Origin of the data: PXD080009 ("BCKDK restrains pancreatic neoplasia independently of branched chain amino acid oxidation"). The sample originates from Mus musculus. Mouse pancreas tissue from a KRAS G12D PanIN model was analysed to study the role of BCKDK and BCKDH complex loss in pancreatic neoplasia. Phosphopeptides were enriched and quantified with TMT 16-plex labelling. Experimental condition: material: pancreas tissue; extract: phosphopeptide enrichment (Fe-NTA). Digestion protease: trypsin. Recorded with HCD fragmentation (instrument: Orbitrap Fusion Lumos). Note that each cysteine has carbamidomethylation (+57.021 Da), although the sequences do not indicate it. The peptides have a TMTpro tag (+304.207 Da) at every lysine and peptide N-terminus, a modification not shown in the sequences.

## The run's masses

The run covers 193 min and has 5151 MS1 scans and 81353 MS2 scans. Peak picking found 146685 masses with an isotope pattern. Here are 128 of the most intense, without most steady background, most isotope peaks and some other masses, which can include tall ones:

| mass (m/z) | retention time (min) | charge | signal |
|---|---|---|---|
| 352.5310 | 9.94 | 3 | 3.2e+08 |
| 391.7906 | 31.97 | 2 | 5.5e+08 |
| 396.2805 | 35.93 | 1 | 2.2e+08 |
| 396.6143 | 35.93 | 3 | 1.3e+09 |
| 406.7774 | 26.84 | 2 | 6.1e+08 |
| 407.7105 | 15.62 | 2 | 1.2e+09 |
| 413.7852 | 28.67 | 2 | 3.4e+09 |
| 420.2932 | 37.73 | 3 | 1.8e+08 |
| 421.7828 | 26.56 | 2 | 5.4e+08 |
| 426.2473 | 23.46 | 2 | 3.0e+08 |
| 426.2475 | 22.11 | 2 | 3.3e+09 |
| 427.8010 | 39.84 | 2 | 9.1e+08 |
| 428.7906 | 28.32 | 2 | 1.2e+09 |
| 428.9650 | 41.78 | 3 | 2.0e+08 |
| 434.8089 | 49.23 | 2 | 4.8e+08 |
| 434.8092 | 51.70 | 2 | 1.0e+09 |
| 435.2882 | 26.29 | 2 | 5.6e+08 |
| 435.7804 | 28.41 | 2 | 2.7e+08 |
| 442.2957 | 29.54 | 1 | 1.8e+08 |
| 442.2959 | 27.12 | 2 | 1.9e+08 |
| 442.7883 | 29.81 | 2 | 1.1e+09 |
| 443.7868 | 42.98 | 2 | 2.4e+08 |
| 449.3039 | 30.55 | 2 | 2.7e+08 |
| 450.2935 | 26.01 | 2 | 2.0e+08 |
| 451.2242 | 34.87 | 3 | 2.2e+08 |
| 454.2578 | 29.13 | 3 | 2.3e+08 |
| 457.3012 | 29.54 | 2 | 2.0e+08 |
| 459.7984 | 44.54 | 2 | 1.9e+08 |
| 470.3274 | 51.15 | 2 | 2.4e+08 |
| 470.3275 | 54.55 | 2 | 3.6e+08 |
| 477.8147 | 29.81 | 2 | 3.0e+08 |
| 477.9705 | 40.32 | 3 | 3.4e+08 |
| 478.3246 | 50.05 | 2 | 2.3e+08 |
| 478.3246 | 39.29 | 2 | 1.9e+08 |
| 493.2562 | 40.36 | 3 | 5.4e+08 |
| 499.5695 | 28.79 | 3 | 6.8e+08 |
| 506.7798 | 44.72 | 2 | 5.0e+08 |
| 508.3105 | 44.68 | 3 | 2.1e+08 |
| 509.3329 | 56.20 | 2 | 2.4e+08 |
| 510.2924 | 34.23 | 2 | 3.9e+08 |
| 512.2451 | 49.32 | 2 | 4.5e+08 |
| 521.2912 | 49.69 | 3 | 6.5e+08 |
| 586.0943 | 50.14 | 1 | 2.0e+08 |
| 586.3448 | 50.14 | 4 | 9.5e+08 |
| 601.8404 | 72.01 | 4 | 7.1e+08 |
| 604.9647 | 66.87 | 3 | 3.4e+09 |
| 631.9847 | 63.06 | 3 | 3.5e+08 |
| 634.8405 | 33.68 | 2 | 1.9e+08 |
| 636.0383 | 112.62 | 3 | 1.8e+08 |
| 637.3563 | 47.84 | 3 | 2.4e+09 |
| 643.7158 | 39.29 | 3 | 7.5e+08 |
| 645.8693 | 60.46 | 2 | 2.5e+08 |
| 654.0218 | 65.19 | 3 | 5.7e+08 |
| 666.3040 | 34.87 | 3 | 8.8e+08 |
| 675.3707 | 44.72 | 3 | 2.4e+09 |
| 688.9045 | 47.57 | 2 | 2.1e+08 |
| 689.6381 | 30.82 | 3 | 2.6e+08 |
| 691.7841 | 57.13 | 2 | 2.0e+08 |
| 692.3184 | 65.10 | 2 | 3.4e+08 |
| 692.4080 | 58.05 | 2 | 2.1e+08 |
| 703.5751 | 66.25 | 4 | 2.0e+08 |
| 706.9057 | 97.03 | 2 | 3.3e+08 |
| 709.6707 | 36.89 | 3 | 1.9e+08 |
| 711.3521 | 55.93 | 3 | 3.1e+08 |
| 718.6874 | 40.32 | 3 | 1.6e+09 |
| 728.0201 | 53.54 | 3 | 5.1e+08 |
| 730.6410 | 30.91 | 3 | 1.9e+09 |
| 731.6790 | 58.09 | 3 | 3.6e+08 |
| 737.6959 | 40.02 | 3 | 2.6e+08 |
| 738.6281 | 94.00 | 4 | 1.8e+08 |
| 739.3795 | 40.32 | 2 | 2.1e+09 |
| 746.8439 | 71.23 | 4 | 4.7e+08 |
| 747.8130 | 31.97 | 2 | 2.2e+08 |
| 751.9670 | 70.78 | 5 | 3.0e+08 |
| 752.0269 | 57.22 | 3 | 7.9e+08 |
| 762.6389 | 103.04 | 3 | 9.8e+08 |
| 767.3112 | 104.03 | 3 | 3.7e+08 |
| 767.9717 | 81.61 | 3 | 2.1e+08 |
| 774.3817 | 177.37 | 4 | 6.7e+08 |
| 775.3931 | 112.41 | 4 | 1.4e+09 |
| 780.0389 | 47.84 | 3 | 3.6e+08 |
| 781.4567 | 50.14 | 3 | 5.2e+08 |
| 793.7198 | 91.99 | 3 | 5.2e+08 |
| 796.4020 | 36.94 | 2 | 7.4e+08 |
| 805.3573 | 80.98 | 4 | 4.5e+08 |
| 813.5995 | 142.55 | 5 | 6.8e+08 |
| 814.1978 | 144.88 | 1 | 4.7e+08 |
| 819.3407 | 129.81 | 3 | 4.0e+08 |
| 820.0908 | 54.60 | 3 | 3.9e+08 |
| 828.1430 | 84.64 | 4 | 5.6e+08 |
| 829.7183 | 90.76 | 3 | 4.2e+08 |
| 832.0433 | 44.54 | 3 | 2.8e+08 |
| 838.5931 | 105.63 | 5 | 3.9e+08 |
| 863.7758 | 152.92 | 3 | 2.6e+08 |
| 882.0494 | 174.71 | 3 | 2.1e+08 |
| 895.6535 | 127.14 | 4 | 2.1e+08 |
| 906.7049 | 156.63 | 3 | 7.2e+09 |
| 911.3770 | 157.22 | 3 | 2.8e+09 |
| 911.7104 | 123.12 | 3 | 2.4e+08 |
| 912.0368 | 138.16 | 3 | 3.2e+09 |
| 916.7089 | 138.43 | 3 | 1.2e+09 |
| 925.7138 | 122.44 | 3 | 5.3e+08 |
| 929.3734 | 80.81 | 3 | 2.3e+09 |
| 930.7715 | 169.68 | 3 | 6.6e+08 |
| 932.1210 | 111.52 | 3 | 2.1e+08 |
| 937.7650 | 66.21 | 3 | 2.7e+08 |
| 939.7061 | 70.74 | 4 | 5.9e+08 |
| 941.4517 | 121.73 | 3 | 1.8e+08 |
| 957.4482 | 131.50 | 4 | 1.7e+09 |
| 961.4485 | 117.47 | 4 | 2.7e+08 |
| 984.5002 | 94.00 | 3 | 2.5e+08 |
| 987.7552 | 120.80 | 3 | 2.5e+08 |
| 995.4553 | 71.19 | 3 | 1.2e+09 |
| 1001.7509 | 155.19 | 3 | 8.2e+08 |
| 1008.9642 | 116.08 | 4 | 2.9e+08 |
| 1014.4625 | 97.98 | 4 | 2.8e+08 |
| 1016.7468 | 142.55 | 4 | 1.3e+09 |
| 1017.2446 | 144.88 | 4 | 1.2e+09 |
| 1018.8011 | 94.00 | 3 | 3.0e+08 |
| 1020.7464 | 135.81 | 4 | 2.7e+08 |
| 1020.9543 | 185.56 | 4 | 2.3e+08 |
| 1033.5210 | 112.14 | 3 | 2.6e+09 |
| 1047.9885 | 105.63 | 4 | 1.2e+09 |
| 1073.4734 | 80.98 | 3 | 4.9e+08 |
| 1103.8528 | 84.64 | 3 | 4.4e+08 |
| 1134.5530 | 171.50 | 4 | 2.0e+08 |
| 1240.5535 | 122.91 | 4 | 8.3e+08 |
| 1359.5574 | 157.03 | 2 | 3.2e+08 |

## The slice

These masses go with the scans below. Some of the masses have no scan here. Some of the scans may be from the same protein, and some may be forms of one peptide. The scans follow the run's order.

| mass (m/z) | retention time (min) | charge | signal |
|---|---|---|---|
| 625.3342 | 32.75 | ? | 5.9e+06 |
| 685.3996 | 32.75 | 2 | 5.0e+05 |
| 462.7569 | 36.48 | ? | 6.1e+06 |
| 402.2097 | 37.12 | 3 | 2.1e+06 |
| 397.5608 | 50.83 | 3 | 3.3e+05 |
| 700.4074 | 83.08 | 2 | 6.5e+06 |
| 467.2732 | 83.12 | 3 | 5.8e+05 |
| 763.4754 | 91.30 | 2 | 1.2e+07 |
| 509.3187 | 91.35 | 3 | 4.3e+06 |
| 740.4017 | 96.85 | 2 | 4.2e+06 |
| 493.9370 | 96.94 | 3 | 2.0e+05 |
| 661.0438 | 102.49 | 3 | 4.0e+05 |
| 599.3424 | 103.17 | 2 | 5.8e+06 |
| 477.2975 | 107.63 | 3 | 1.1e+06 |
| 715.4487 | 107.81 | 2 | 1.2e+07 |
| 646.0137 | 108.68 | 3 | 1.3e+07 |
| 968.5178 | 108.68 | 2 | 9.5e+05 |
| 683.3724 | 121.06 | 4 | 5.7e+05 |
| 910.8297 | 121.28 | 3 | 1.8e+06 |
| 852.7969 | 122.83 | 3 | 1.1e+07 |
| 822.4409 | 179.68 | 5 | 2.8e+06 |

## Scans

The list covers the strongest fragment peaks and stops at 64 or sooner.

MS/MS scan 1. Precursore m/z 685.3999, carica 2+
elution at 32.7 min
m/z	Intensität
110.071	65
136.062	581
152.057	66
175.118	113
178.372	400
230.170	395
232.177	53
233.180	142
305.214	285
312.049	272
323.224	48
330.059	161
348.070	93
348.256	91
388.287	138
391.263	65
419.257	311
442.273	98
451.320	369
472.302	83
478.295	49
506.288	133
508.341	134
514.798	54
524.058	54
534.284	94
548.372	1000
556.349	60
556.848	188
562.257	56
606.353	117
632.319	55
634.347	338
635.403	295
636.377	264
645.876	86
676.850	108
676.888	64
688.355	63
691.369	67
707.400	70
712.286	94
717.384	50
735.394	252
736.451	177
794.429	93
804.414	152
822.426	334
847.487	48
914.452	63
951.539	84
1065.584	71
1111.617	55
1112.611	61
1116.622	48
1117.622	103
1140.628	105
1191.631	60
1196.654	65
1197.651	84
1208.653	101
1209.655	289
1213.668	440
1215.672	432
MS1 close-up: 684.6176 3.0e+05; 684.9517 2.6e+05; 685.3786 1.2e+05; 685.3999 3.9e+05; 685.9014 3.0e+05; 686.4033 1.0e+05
Assignments:
451.320	y1
548.372	y2
635.403	y3
736.451	y4
951.539	y6
419.257	b1
506.288	b2
634.347	b3
735.394	b4
822.426	b5
847.487	y5-NH3
717.384	b4-H2O
804.414	b5-H2O
391.263	a1
478.295	a2
606.353	a3
707.400	a4
794.429	a5
676.888	parent-NH3++
305.214	tag ion
Rank 1: NSQTSPK - very strong

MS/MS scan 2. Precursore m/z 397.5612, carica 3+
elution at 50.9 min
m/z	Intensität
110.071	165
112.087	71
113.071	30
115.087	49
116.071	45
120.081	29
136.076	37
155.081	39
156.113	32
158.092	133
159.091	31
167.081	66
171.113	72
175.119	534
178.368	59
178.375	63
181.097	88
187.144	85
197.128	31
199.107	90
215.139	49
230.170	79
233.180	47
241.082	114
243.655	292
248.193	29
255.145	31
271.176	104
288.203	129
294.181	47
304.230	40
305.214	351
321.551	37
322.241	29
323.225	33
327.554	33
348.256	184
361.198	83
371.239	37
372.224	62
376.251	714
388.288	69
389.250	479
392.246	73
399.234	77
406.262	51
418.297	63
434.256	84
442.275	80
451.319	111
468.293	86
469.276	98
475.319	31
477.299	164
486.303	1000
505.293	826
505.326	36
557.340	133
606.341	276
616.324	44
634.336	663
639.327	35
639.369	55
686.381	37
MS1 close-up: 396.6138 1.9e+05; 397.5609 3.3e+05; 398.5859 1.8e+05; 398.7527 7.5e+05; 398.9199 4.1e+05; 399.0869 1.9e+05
Assignments:
175.119	y1
288.203	y2
389.250	y3
486.303	y4
243.655	y4++
557.340	y5
686.381	y6
376.251	b1
505.293	b2
634.336	b3
158.092	y1-NH3
271.176	y2-NH3
371.239	y3-H2O
372.224	y3-NH3
468.293	y4-H2O
469.276	y4-NH3
616.324	b3-H2O
348.256	a1
477.299	a2
606.341	a3
171.113	int(PT-CO)
181.097	int(PT-H2O)
187.144	int(TL-CO)
197.128	int(TL-H2O)
199.107	int(PT)
215.139	int(TL)
112.087	R-NH3 immonium
305.214	tag ion
Rank 1: AEEAPTLR - very strong

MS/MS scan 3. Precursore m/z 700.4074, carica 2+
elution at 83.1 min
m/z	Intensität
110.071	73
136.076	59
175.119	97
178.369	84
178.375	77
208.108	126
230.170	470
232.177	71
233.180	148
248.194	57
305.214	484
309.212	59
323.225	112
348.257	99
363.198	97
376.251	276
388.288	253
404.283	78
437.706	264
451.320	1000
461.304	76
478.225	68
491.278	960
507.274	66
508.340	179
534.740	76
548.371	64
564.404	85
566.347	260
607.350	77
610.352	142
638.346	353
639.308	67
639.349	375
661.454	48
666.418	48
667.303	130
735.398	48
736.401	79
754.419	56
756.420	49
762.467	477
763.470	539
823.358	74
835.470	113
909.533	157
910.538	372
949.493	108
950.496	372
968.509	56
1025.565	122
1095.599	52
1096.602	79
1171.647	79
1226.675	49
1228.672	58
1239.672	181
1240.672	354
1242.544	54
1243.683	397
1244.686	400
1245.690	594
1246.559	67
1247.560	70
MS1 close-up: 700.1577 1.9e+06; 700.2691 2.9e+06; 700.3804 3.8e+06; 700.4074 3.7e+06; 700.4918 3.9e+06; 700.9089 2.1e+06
Assignments:
451.320	y1
566.347	y2
762.467	y4
909.533	y5
376.251	b1
491.278	b2
638.346	b3
735.398	b4
949.493	b6
348.257	a1
610.352	a3
305.214	tag ion
Rank 1: ADFPVDK - very strong

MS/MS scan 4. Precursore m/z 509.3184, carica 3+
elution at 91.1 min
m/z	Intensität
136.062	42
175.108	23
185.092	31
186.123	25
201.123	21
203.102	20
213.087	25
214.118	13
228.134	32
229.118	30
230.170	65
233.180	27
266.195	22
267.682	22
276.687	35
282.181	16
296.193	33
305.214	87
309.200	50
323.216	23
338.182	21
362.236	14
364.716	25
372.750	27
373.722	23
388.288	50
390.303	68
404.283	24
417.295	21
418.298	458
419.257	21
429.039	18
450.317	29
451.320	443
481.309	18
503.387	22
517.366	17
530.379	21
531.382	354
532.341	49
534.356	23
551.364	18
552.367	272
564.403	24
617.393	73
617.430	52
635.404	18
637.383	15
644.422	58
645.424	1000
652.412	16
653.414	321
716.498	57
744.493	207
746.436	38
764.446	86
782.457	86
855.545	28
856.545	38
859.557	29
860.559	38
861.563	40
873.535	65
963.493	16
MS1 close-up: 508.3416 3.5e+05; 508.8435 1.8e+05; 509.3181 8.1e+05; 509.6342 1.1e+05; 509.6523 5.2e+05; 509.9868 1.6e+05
Assignments:
451.320	y1
552.367	y2
276.687	y2++
653.414	y3
782.457	y4
418.298	b1
531.382	b2
645.424	b3
744.493	b4
873.535	b5
534.356	y2-H2O
267.682	y2-H2O++
635.404	y3-H2O
764.446	y4-H2O
390.303	a1
503.387	a2
617.430	a3
716.498	a4
175.108	int(TT-CO)
185.092	int(TT-H2O)
186.123	int(NV-CO)
201.123	int(VE-CO)
203.102	int(TT)
214.118	int(NV)
228.134	int(IN)
229.118	int(VE)
305.214	tag ion
Rank 1: LINVETTK - very strong

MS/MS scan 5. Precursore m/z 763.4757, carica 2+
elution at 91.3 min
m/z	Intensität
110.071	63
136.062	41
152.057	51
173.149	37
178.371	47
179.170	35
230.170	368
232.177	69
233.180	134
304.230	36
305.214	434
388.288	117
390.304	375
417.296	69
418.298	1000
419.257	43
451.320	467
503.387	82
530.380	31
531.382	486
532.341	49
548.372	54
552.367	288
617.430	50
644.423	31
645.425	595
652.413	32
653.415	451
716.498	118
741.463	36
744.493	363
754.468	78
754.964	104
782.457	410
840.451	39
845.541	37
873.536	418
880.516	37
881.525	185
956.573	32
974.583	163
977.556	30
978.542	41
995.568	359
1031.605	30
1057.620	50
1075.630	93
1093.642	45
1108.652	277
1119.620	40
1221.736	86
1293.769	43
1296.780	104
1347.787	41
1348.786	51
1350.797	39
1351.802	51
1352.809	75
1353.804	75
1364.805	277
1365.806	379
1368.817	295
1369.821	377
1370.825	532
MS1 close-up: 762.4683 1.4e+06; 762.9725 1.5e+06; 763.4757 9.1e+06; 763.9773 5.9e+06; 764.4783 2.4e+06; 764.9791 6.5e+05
The same neutral mass as scan 4, at another charge and at about the same time. The peaks in common include that scan's b2, b3, b4, b5, y1, y2, y3 and y4.
Assignments:
451.320	y1
552.367	y2
653.415	y3
782.457	y4
881.525	y5
995.568	y6
1108.652	y7
418.298	b1
531.382	b2
645.425	b3
744.493	b4
873.536	b5
974.583	b6
1075.630	b7
977.556	y6-H2O
978.542	y6-NH3
956.573	b6-H2O
1057.620	b7-H2O
390.304	a1
503.387	a2
617.430	a3
716.498	a4
845.541	a5
754.468	parent-H2O++
754.964	parent-NH3++
305.214	tag ion
Rank 1: LINVETTK - very strong

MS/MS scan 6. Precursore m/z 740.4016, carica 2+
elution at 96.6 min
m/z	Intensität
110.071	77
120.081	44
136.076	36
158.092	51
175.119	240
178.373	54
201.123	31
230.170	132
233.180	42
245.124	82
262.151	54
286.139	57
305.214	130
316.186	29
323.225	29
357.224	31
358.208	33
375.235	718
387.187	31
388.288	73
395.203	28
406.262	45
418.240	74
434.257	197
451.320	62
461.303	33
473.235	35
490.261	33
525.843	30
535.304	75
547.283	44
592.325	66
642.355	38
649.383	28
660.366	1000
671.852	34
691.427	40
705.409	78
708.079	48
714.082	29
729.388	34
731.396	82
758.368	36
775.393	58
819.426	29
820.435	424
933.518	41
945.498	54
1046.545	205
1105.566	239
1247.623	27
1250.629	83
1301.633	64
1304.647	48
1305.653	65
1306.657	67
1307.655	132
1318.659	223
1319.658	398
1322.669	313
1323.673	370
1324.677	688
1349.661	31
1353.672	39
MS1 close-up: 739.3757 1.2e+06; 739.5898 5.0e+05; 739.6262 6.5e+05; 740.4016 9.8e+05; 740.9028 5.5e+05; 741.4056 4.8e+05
Assignments:
175.119	y1
262.151	y2
375.235	y3
490.261	y4
547.283	y5
660.366	y6
775.393	y7
945.498	y9
1046.545	y10
434.257	b1
535.304	b2
592.325	b3
705.409	b4
820.435	b5
933.518	b6
1105.566	b8
158.092	y1-NH3
245.124	y2-NH3
357.224	y3-H2O
358.208	y3-NH3
473.235	y4-NH3
642.355	y6-H2O
758.368	y7-NH3
406.262	a1
731.396	parent-H2O++
201.123	int(LS)
286.139	int(GLD)
387.187	int(TGLD)
305.214	tag ion
Rank 1: ETGLDLGDLSR - very strong

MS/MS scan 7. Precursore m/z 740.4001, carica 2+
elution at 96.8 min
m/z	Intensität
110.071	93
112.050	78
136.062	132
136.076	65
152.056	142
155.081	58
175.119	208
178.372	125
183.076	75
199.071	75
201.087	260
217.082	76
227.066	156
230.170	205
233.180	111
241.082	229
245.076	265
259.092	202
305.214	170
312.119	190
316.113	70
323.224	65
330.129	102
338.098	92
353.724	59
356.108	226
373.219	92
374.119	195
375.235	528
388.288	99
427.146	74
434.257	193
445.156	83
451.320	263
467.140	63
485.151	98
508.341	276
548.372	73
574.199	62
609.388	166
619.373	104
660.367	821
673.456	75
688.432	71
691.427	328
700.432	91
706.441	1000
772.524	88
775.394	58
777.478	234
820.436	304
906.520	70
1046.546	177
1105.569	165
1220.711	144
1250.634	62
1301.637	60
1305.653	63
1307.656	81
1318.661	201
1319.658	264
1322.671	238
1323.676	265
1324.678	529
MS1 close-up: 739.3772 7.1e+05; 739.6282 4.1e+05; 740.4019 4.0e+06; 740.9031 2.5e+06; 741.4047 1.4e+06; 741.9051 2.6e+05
Same precursor as scan 6 and at about the same time. Recurring here: scan 6's b1, b5, b8, y1, y3, y6, y7 and y10.
Assignments:
175.119	y1
375.235	y3
660.367	y6
775.394	y7
1046.546	y10
434.257	b1
820.436	b5
1105.569	b8
305.214	tag ion
Rank 1: ETGLDLGDLSR - very strong

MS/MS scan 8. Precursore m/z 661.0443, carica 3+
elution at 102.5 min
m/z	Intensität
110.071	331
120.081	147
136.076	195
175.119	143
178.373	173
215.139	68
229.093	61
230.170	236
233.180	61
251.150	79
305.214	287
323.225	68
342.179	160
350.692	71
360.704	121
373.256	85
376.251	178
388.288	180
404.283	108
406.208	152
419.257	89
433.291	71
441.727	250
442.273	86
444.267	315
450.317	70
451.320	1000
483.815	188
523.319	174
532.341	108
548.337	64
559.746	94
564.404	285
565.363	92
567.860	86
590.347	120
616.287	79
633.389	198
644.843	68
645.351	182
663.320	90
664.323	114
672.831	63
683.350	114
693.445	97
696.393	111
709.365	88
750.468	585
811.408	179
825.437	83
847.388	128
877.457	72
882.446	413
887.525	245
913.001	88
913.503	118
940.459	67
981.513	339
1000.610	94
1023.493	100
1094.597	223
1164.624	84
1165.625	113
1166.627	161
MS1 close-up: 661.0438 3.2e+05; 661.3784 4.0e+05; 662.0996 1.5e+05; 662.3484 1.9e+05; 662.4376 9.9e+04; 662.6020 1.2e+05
Assignments:
451.320	y1
564.404	y2
693.445	y3
750.468	y4
887.525	y5
444.267	y5++
1000.610	y6
376.251	b1
523.319	b2
683.350	b3
811.408	b4
882.446	b5
981.513	b6
1094.597	b7
644.843	b9++
709.365	b10++
251.150	int(LH)
110.071	H immonium
120.081	F immonium
305.214	tag ion
Rank 1: AFCQAVLHGEIK - very strong

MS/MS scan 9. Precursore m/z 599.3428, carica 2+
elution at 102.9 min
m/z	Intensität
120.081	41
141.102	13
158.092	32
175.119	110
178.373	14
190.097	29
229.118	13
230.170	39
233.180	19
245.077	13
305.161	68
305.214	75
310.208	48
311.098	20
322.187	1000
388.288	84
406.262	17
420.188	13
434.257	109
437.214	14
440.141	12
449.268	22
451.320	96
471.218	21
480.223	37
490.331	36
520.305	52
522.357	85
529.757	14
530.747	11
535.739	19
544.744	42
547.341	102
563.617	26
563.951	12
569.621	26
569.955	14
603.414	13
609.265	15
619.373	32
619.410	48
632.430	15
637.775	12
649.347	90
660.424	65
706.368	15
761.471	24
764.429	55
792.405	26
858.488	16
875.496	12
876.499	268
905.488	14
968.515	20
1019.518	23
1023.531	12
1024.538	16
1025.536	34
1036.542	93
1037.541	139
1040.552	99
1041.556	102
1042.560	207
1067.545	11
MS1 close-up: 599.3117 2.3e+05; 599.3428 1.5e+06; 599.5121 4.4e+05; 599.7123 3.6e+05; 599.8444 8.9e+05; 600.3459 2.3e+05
Assignments:
175.119	y1
322.187	y2
437.214	y3
764.429	y6
434.257	b1
547.341	b2
660.424	b3
761.471	b4
876.499	b5
158.092	y1-NH3
305.161	y2-NH3
420.188	y3-NH3
858.488	b5-H2O
406.262	a1
632.430	a3
120.081	F immonium
305.214	tag ion
Rank 1: ELLTDFR - very strong

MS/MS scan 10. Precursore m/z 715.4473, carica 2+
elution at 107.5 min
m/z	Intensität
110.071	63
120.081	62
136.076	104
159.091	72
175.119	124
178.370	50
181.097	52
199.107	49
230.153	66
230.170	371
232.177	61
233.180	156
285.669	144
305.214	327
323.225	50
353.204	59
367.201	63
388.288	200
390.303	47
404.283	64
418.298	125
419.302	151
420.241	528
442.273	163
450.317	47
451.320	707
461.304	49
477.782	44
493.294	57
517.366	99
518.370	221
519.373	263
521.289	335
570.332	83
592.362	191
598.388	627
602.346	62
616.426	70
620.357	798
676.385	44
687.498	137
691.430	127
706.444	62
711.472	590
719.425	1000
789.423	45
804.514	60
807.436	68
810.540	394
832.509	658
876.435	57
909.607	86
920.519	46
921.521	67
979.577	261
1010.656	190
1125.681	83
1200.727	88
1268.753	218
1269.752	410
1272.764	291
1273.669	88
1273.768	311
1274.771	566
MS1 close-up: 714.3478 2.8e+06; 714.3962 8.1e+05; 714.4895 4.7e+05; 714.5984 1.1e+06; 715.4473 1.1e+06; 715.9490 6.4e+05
Assignments:
451.320	y1
598.388	y2
711.472	y3
810.540	y4
909.607	y5
1010.656	y6
420.241	b1
521.289	b2
620.357	b3
719.425	b4
832.509	b5
979.577	b6
602.346	b3-H2O
493.294	a2
592.362	a3
691.430	a4
804.514	a5
706.444	parent-H2O++
120.081	F immonium
305.214	tag ion
Rank 1: DTVVLFK - very strong

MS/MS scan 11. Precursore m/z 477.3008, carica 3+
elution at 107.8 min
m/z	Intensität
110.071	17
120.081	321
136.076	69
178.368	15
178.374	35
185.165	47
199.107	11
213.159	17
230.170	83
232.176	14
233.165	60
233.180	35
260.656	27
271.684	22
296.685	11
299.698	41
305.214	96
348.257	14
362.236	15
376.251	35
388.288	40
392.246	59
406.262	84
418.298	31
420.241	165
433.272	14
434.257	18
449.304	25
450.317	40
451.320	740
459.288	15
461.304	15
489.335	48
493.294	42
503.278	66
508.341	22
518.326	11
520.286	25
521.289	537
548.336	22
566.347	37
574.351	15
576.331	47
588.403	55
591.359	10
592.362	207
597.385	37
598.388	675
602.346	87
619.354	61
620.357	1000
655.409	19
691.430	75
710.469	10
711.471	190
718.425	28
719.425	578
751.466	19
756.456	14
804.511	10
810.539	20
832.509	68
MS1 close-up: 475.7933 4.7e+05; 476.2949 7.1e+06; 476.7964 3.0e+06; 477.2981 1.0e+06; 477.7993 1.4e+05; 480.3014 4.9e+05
The same neutral mass as scan 10, in a different charge state and at about the same time. The peaks in common include scan 10's b2, b3, b4, b5, y1, y2, y3 and y4.
Assignments:
451.320	y1
598.388	y2
299.698	y2++
711.471	y3
810.539	y4
420.241	b1
521.289	b2
620.357	b3
719.425	b4
832.509	b5
503.278	b2-H2O
602.346	b3-H2O
392.246	a1
493.294	a2
592.362	a3
691.430	a4
804.511	a5
185.165	int(VL-CO)
213.159	int(VL)
120.081	F immonium
305.214	tag ion
Rank 1: DTVVLFK - very strong

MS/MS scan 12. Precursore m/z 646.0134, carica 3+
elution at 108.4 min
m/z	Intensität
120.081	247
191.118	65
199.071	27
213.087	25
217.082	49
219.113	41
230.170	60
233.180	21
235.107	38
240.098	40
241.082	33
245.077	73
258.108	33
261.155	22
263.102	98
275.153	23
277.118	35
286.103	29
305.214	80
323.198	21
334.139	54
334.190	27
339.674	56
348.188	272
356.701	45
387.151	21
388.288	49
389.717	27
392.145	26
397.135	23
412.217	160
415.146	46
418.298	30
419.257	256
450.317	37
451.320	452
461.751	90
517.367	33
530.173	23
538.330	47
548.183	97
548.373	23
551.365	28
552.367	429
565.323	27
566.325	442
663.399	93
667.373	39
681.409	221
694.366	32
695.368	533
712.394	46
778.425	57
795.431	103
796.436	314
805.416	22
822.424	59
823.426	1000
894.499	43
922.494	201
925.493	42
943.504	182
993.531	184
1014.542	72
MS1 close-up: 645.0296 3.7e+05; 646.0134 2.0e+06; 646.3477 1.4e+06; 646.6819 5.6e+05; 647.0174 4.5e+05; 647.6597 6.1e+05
Assignments:
451.320	y1
552.367	y2
681.409	y3
796.436	y4
943.504	y5
1014.542	y6
419.257	b1
566.325	b2
695.368	b3
823.426	b4
922.494	b5
993.531	b6
663.399	y3-H2O
778.425	y4-H2O
389.717	y4-H2O++
925.493	y5-H2O
805.416	b4-H2O
538.330	a2
667.373	a3
795.431	a4
894.499	a5
191.118	int(AF-CO)
217.082	int(DE-CO)
219.113	int(AF)
235.107	int(FD-CO)
240.098	int(EQ-H2O)
245.077	int(DE)
258.108	int(EQ)
263.102	int(FD)
277.118	int(FE)
334.139	int(AFD)
392.145	int(FDE)
120.081	F immonium
305.214	tag ion
Rank 1: NFEQVAFDETK - very strong

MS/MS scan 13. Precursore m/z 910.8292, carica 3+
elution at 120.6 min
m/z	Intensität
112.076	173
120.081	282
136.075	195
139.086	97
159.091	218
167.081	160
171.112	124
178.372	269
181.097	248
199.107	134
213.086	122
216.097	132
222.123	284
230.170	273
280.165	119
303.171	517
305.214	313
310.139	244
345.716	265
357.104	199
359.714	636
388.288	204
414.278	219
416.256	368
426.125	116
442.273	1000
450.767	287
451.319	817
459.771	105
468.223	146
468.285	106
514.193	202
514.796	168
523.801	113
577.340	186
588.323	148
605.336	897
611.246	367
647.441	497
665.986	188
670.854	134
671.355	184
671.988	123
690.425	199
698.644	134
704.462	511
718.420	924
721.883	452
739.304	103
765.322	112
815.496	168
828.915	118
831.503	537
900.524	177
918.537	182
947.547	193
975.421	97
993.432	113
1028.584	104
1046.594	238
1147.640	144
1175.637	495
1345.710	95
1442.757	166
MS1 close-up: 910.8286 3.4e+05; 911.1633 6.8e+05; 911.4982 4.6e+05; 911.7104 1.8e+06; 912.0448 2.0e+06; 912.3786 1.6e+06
Assignments:
451.319	y1
647.441	y3
704.462	y4
947.547	y6
1345.710	y9
1442.757	y10
721.883	y10++
442.273	b1
605.336	b2
303.171	b2++
718.420	b3
359.714	b3++
831.503	b4
416.256	b4++
918.537	b5
459.771	b5++
1046.594	b6
523.801	b6++
1175.637	b7
588.323	b7++
815.496	y5-NH3
900.524	b5-H2O
450.767	b5-H2O++
1028.584	b6-H2O
514.796	b6-H2O++
414.278	a1
577.340	a2
690.425	a3
1147.640	a7
213.086	int(PD)
216.097	int(SQ)
310.139	int(PPD)
514.193	int(PDWD)
611.246	int(PPDWD)
739.304	int(PPDWDQ)
136.075	Y immonium
159.091	W immonium
305.214	tag ion
Rank 1: HYLLSQEIPPDWDQGPVK - very strong

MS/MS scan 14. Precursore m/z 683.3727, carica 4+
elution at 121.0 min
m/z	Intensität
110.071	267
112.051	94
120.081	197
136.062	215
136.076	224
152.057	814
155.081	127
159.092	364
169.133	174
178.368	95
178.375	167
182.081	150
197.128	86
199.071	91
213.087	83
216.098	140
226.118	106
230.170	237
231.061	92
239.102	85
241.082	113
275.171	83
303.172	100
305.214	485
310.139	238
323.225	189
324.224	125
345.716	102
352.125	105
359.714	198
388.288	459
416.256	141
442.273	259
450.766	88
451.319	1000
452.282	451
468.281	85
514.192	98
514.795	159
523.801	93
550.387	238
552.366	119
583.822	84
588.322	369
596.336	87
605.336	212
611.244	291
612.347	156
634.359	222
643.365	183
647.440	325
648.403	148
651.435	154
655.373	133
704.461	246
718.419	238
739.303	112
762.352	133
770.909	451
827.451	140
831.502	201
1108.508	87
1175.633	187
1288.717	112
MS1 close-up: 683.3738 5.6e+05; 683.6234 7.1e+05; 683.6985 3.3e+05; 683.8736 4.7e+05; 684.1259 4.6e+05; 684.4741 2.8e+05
Same neutral mass as scan 13, in a different charge state and at about the same time. Shared peaks include that scan's b4, b4++, b6++, b7, b7++, y1, y3 and y4.
Assignments:
451.319	y1
550.387	y2
647.440	y3
324.224	y3++
704.461	y4
442.273	b1
605.336	b2
303.172	b2++
718.419	b3
359.714	b3++
831.502	b4
416.256	b4++
523.801	b6++
1175.633	b7
588.322	b7++
1288.717	b8
450.766	b5-H2O++
514.795	b6-H2O++
310.139	int(PPD)
514.192	int(PDWD)
611.244	int(PPDWD)
739.303	int(PPDWDQ)
110.071	H immonium
136.076	Y immonium
159.092	W immonium
305.214	tag ion
Rank 1: HYLLSQEIPPDWDQGPVK - very strong

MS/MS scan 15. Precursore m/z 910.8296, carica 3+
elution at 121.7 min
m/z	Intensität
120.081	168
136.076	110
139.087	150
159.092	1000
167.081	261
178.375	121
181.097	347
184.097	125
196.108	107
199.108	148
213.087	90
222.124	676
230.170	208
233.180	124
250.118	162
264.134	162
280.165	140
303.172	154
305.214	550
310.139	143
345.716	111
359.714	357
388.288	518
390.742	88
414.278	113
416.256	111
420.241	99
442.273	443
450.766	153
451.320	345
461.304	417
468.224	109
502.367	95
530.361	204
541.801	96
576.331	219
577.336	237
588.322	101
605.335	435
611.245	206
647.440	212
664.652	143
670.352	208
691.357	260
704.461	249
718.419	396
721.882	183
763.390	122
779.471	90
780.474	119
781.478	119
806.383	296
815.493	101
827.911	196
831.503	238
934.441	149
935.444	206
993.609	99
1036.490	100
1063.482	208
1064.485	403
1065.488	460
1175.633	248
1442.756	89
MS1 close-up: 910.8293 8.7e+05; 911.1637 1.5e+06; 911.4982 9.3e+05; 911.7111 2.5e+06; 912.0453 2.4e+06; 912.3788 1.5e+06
The same precursor as scan 13. Recurring here: scan 13's b4++, b7, b7++, y1, y3, y4, y10 and y10++.
Assignments:
451.320	y1
647.440	y3
704.461	y4
1442.756	y10
721.882	y10++
442.273	b1
605.335	b2
303.172	b2++
718.419	b3
359.714	b3++
831.503	b4
416.256	b4++
1175.633	b7
588.322	b7++
815.493	y5-NH3
450.766	b5-H2O++
414.278	a1
577.336	a2
310.139	int(PPD)
611.245	int(PPDWD)
136.076	Y immonium
159.092	W immonium
305.214	tag ion
Rank 1: HYLLSQEIPPDWDQGPVK - very strong

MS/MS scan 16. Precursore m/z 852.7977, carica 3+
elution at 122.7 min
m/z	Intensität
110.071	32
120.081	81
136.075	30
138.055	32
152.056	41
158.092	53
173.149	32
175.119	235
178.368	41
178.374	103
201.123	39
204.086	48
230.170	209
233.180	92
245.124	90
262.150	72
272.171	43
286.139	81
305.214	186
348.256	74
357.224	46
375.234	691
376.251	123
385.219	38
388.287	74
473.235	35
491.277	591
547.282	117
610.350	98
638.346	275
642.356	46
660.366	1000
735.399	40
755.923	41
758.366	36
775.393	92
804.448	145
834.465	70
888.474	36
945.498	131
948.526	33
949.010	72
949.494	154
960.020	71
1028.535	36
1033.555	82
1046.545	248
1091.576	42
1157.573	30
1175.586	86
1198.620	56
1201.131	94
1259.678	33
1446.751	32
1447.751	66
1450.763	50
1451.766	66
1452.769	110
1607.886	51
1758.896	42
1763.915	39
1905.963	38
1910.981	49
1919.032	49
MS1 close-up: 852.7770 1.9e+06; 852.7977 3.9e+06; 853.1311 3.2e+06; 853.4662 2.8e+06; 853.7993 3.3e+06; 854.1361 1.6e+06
Against scan 6, this peptide measures about 1076.58 Da heavier. The peaks in common include scan 6's y1, y2, y3, y5, y6, y7, y9 and y10.
Assignments:
175.119	y1
262.150	y2
375.234	y3
547.282	y5
660.366	y6
775.393	y7
888.474	y8
945.498	y9
1046.545	y10
1175.586	y11
1607.886	y12
804.448	y12++
1919.032	y15
960.020	y15++
1033.555	y16++
376.251	b1
491.277	b2
638.346	b3
735.399	b4
834.465	b5
949.494	b6
755.923	b8++
949.010	b12++
1091.576	b15++
158.092	y1-NH3
245.124	y2-NH3
357.224	y3-H2O
473.235	y4-NH3
642.356	y6-H2O
758.366	y7-NH3
1028.535	y10-H2O
1157.573	y11-H2O
348.256	a1
610.350	a3
201.123	int(LS)
286.139	int(GLD)
120.081	F immonium
305.214	tag ion
Rank 1: ADFPVDKETGLDLGDLSR - very strong

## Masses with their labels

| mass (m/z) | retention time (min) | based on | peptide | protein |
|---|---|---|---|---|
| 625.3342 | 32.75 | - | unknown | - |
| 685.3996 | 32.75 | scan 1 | NSQTSPK | Pdia2 |
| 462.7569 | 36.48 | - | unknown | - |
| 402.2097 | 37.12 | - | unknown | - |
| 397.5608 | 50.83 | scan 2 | AEEAPTLR | Pdia2 |
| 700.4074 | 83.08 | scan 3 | ADFPVDK | Pdia2 |
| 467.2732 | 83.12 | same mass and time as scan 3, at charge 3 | ADFPVDK | Pdia2 |
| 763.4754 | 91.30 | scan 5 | LINVETTK | Pdia2 |
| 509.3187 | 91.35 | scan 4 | LINVETTK | Pdia2 |
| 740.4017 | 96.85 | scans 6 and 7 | ETGLDLGDLSR | Pdia2 |
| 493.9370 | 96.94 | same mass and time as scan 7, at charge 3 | ETGLDLGDLSR | Pdia2 |
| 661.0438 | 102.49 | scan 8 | AFCQAVLHGEIK | Pdia2 |
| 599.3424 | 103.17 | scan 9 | ELLTDFR | Pdia2 |
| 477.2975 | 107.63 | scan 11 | DTVVLFK | Pdia2 |
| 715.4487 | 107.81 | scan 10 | DTVVLFK | Pdia2 |
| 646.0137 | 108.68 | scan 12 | NFEQVAFDETK | Pdia2 |
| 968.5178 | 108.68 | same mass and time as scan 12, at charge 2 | NFEQVAFDETK | Pdia2 |
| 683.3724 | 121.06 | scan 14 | HYLLSQEIPPDWDQGPVK | Pdia2 |
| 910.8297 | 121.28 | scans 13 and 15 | HYLLSQEIPPDWDQGPVK | Pdia2 |
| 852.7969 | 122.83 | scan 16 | ADFPVDKETGLDLGDLSR | Pdia2 |
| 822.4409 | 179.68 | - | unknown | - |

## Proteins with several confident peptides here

- Scans 1, 2, 3, 4, 5, 6, 7, 8, 9, 10, 11, 12, 13, 14, 15 and 16: 11 peptides of Protein disulfide-isomerase A2 (Pdia2, D3Z6P0). These scans cover residues 222-228, 235-252, 266-272, 295-301, 333-348, 365-394 and 400-410 of its 527 residues.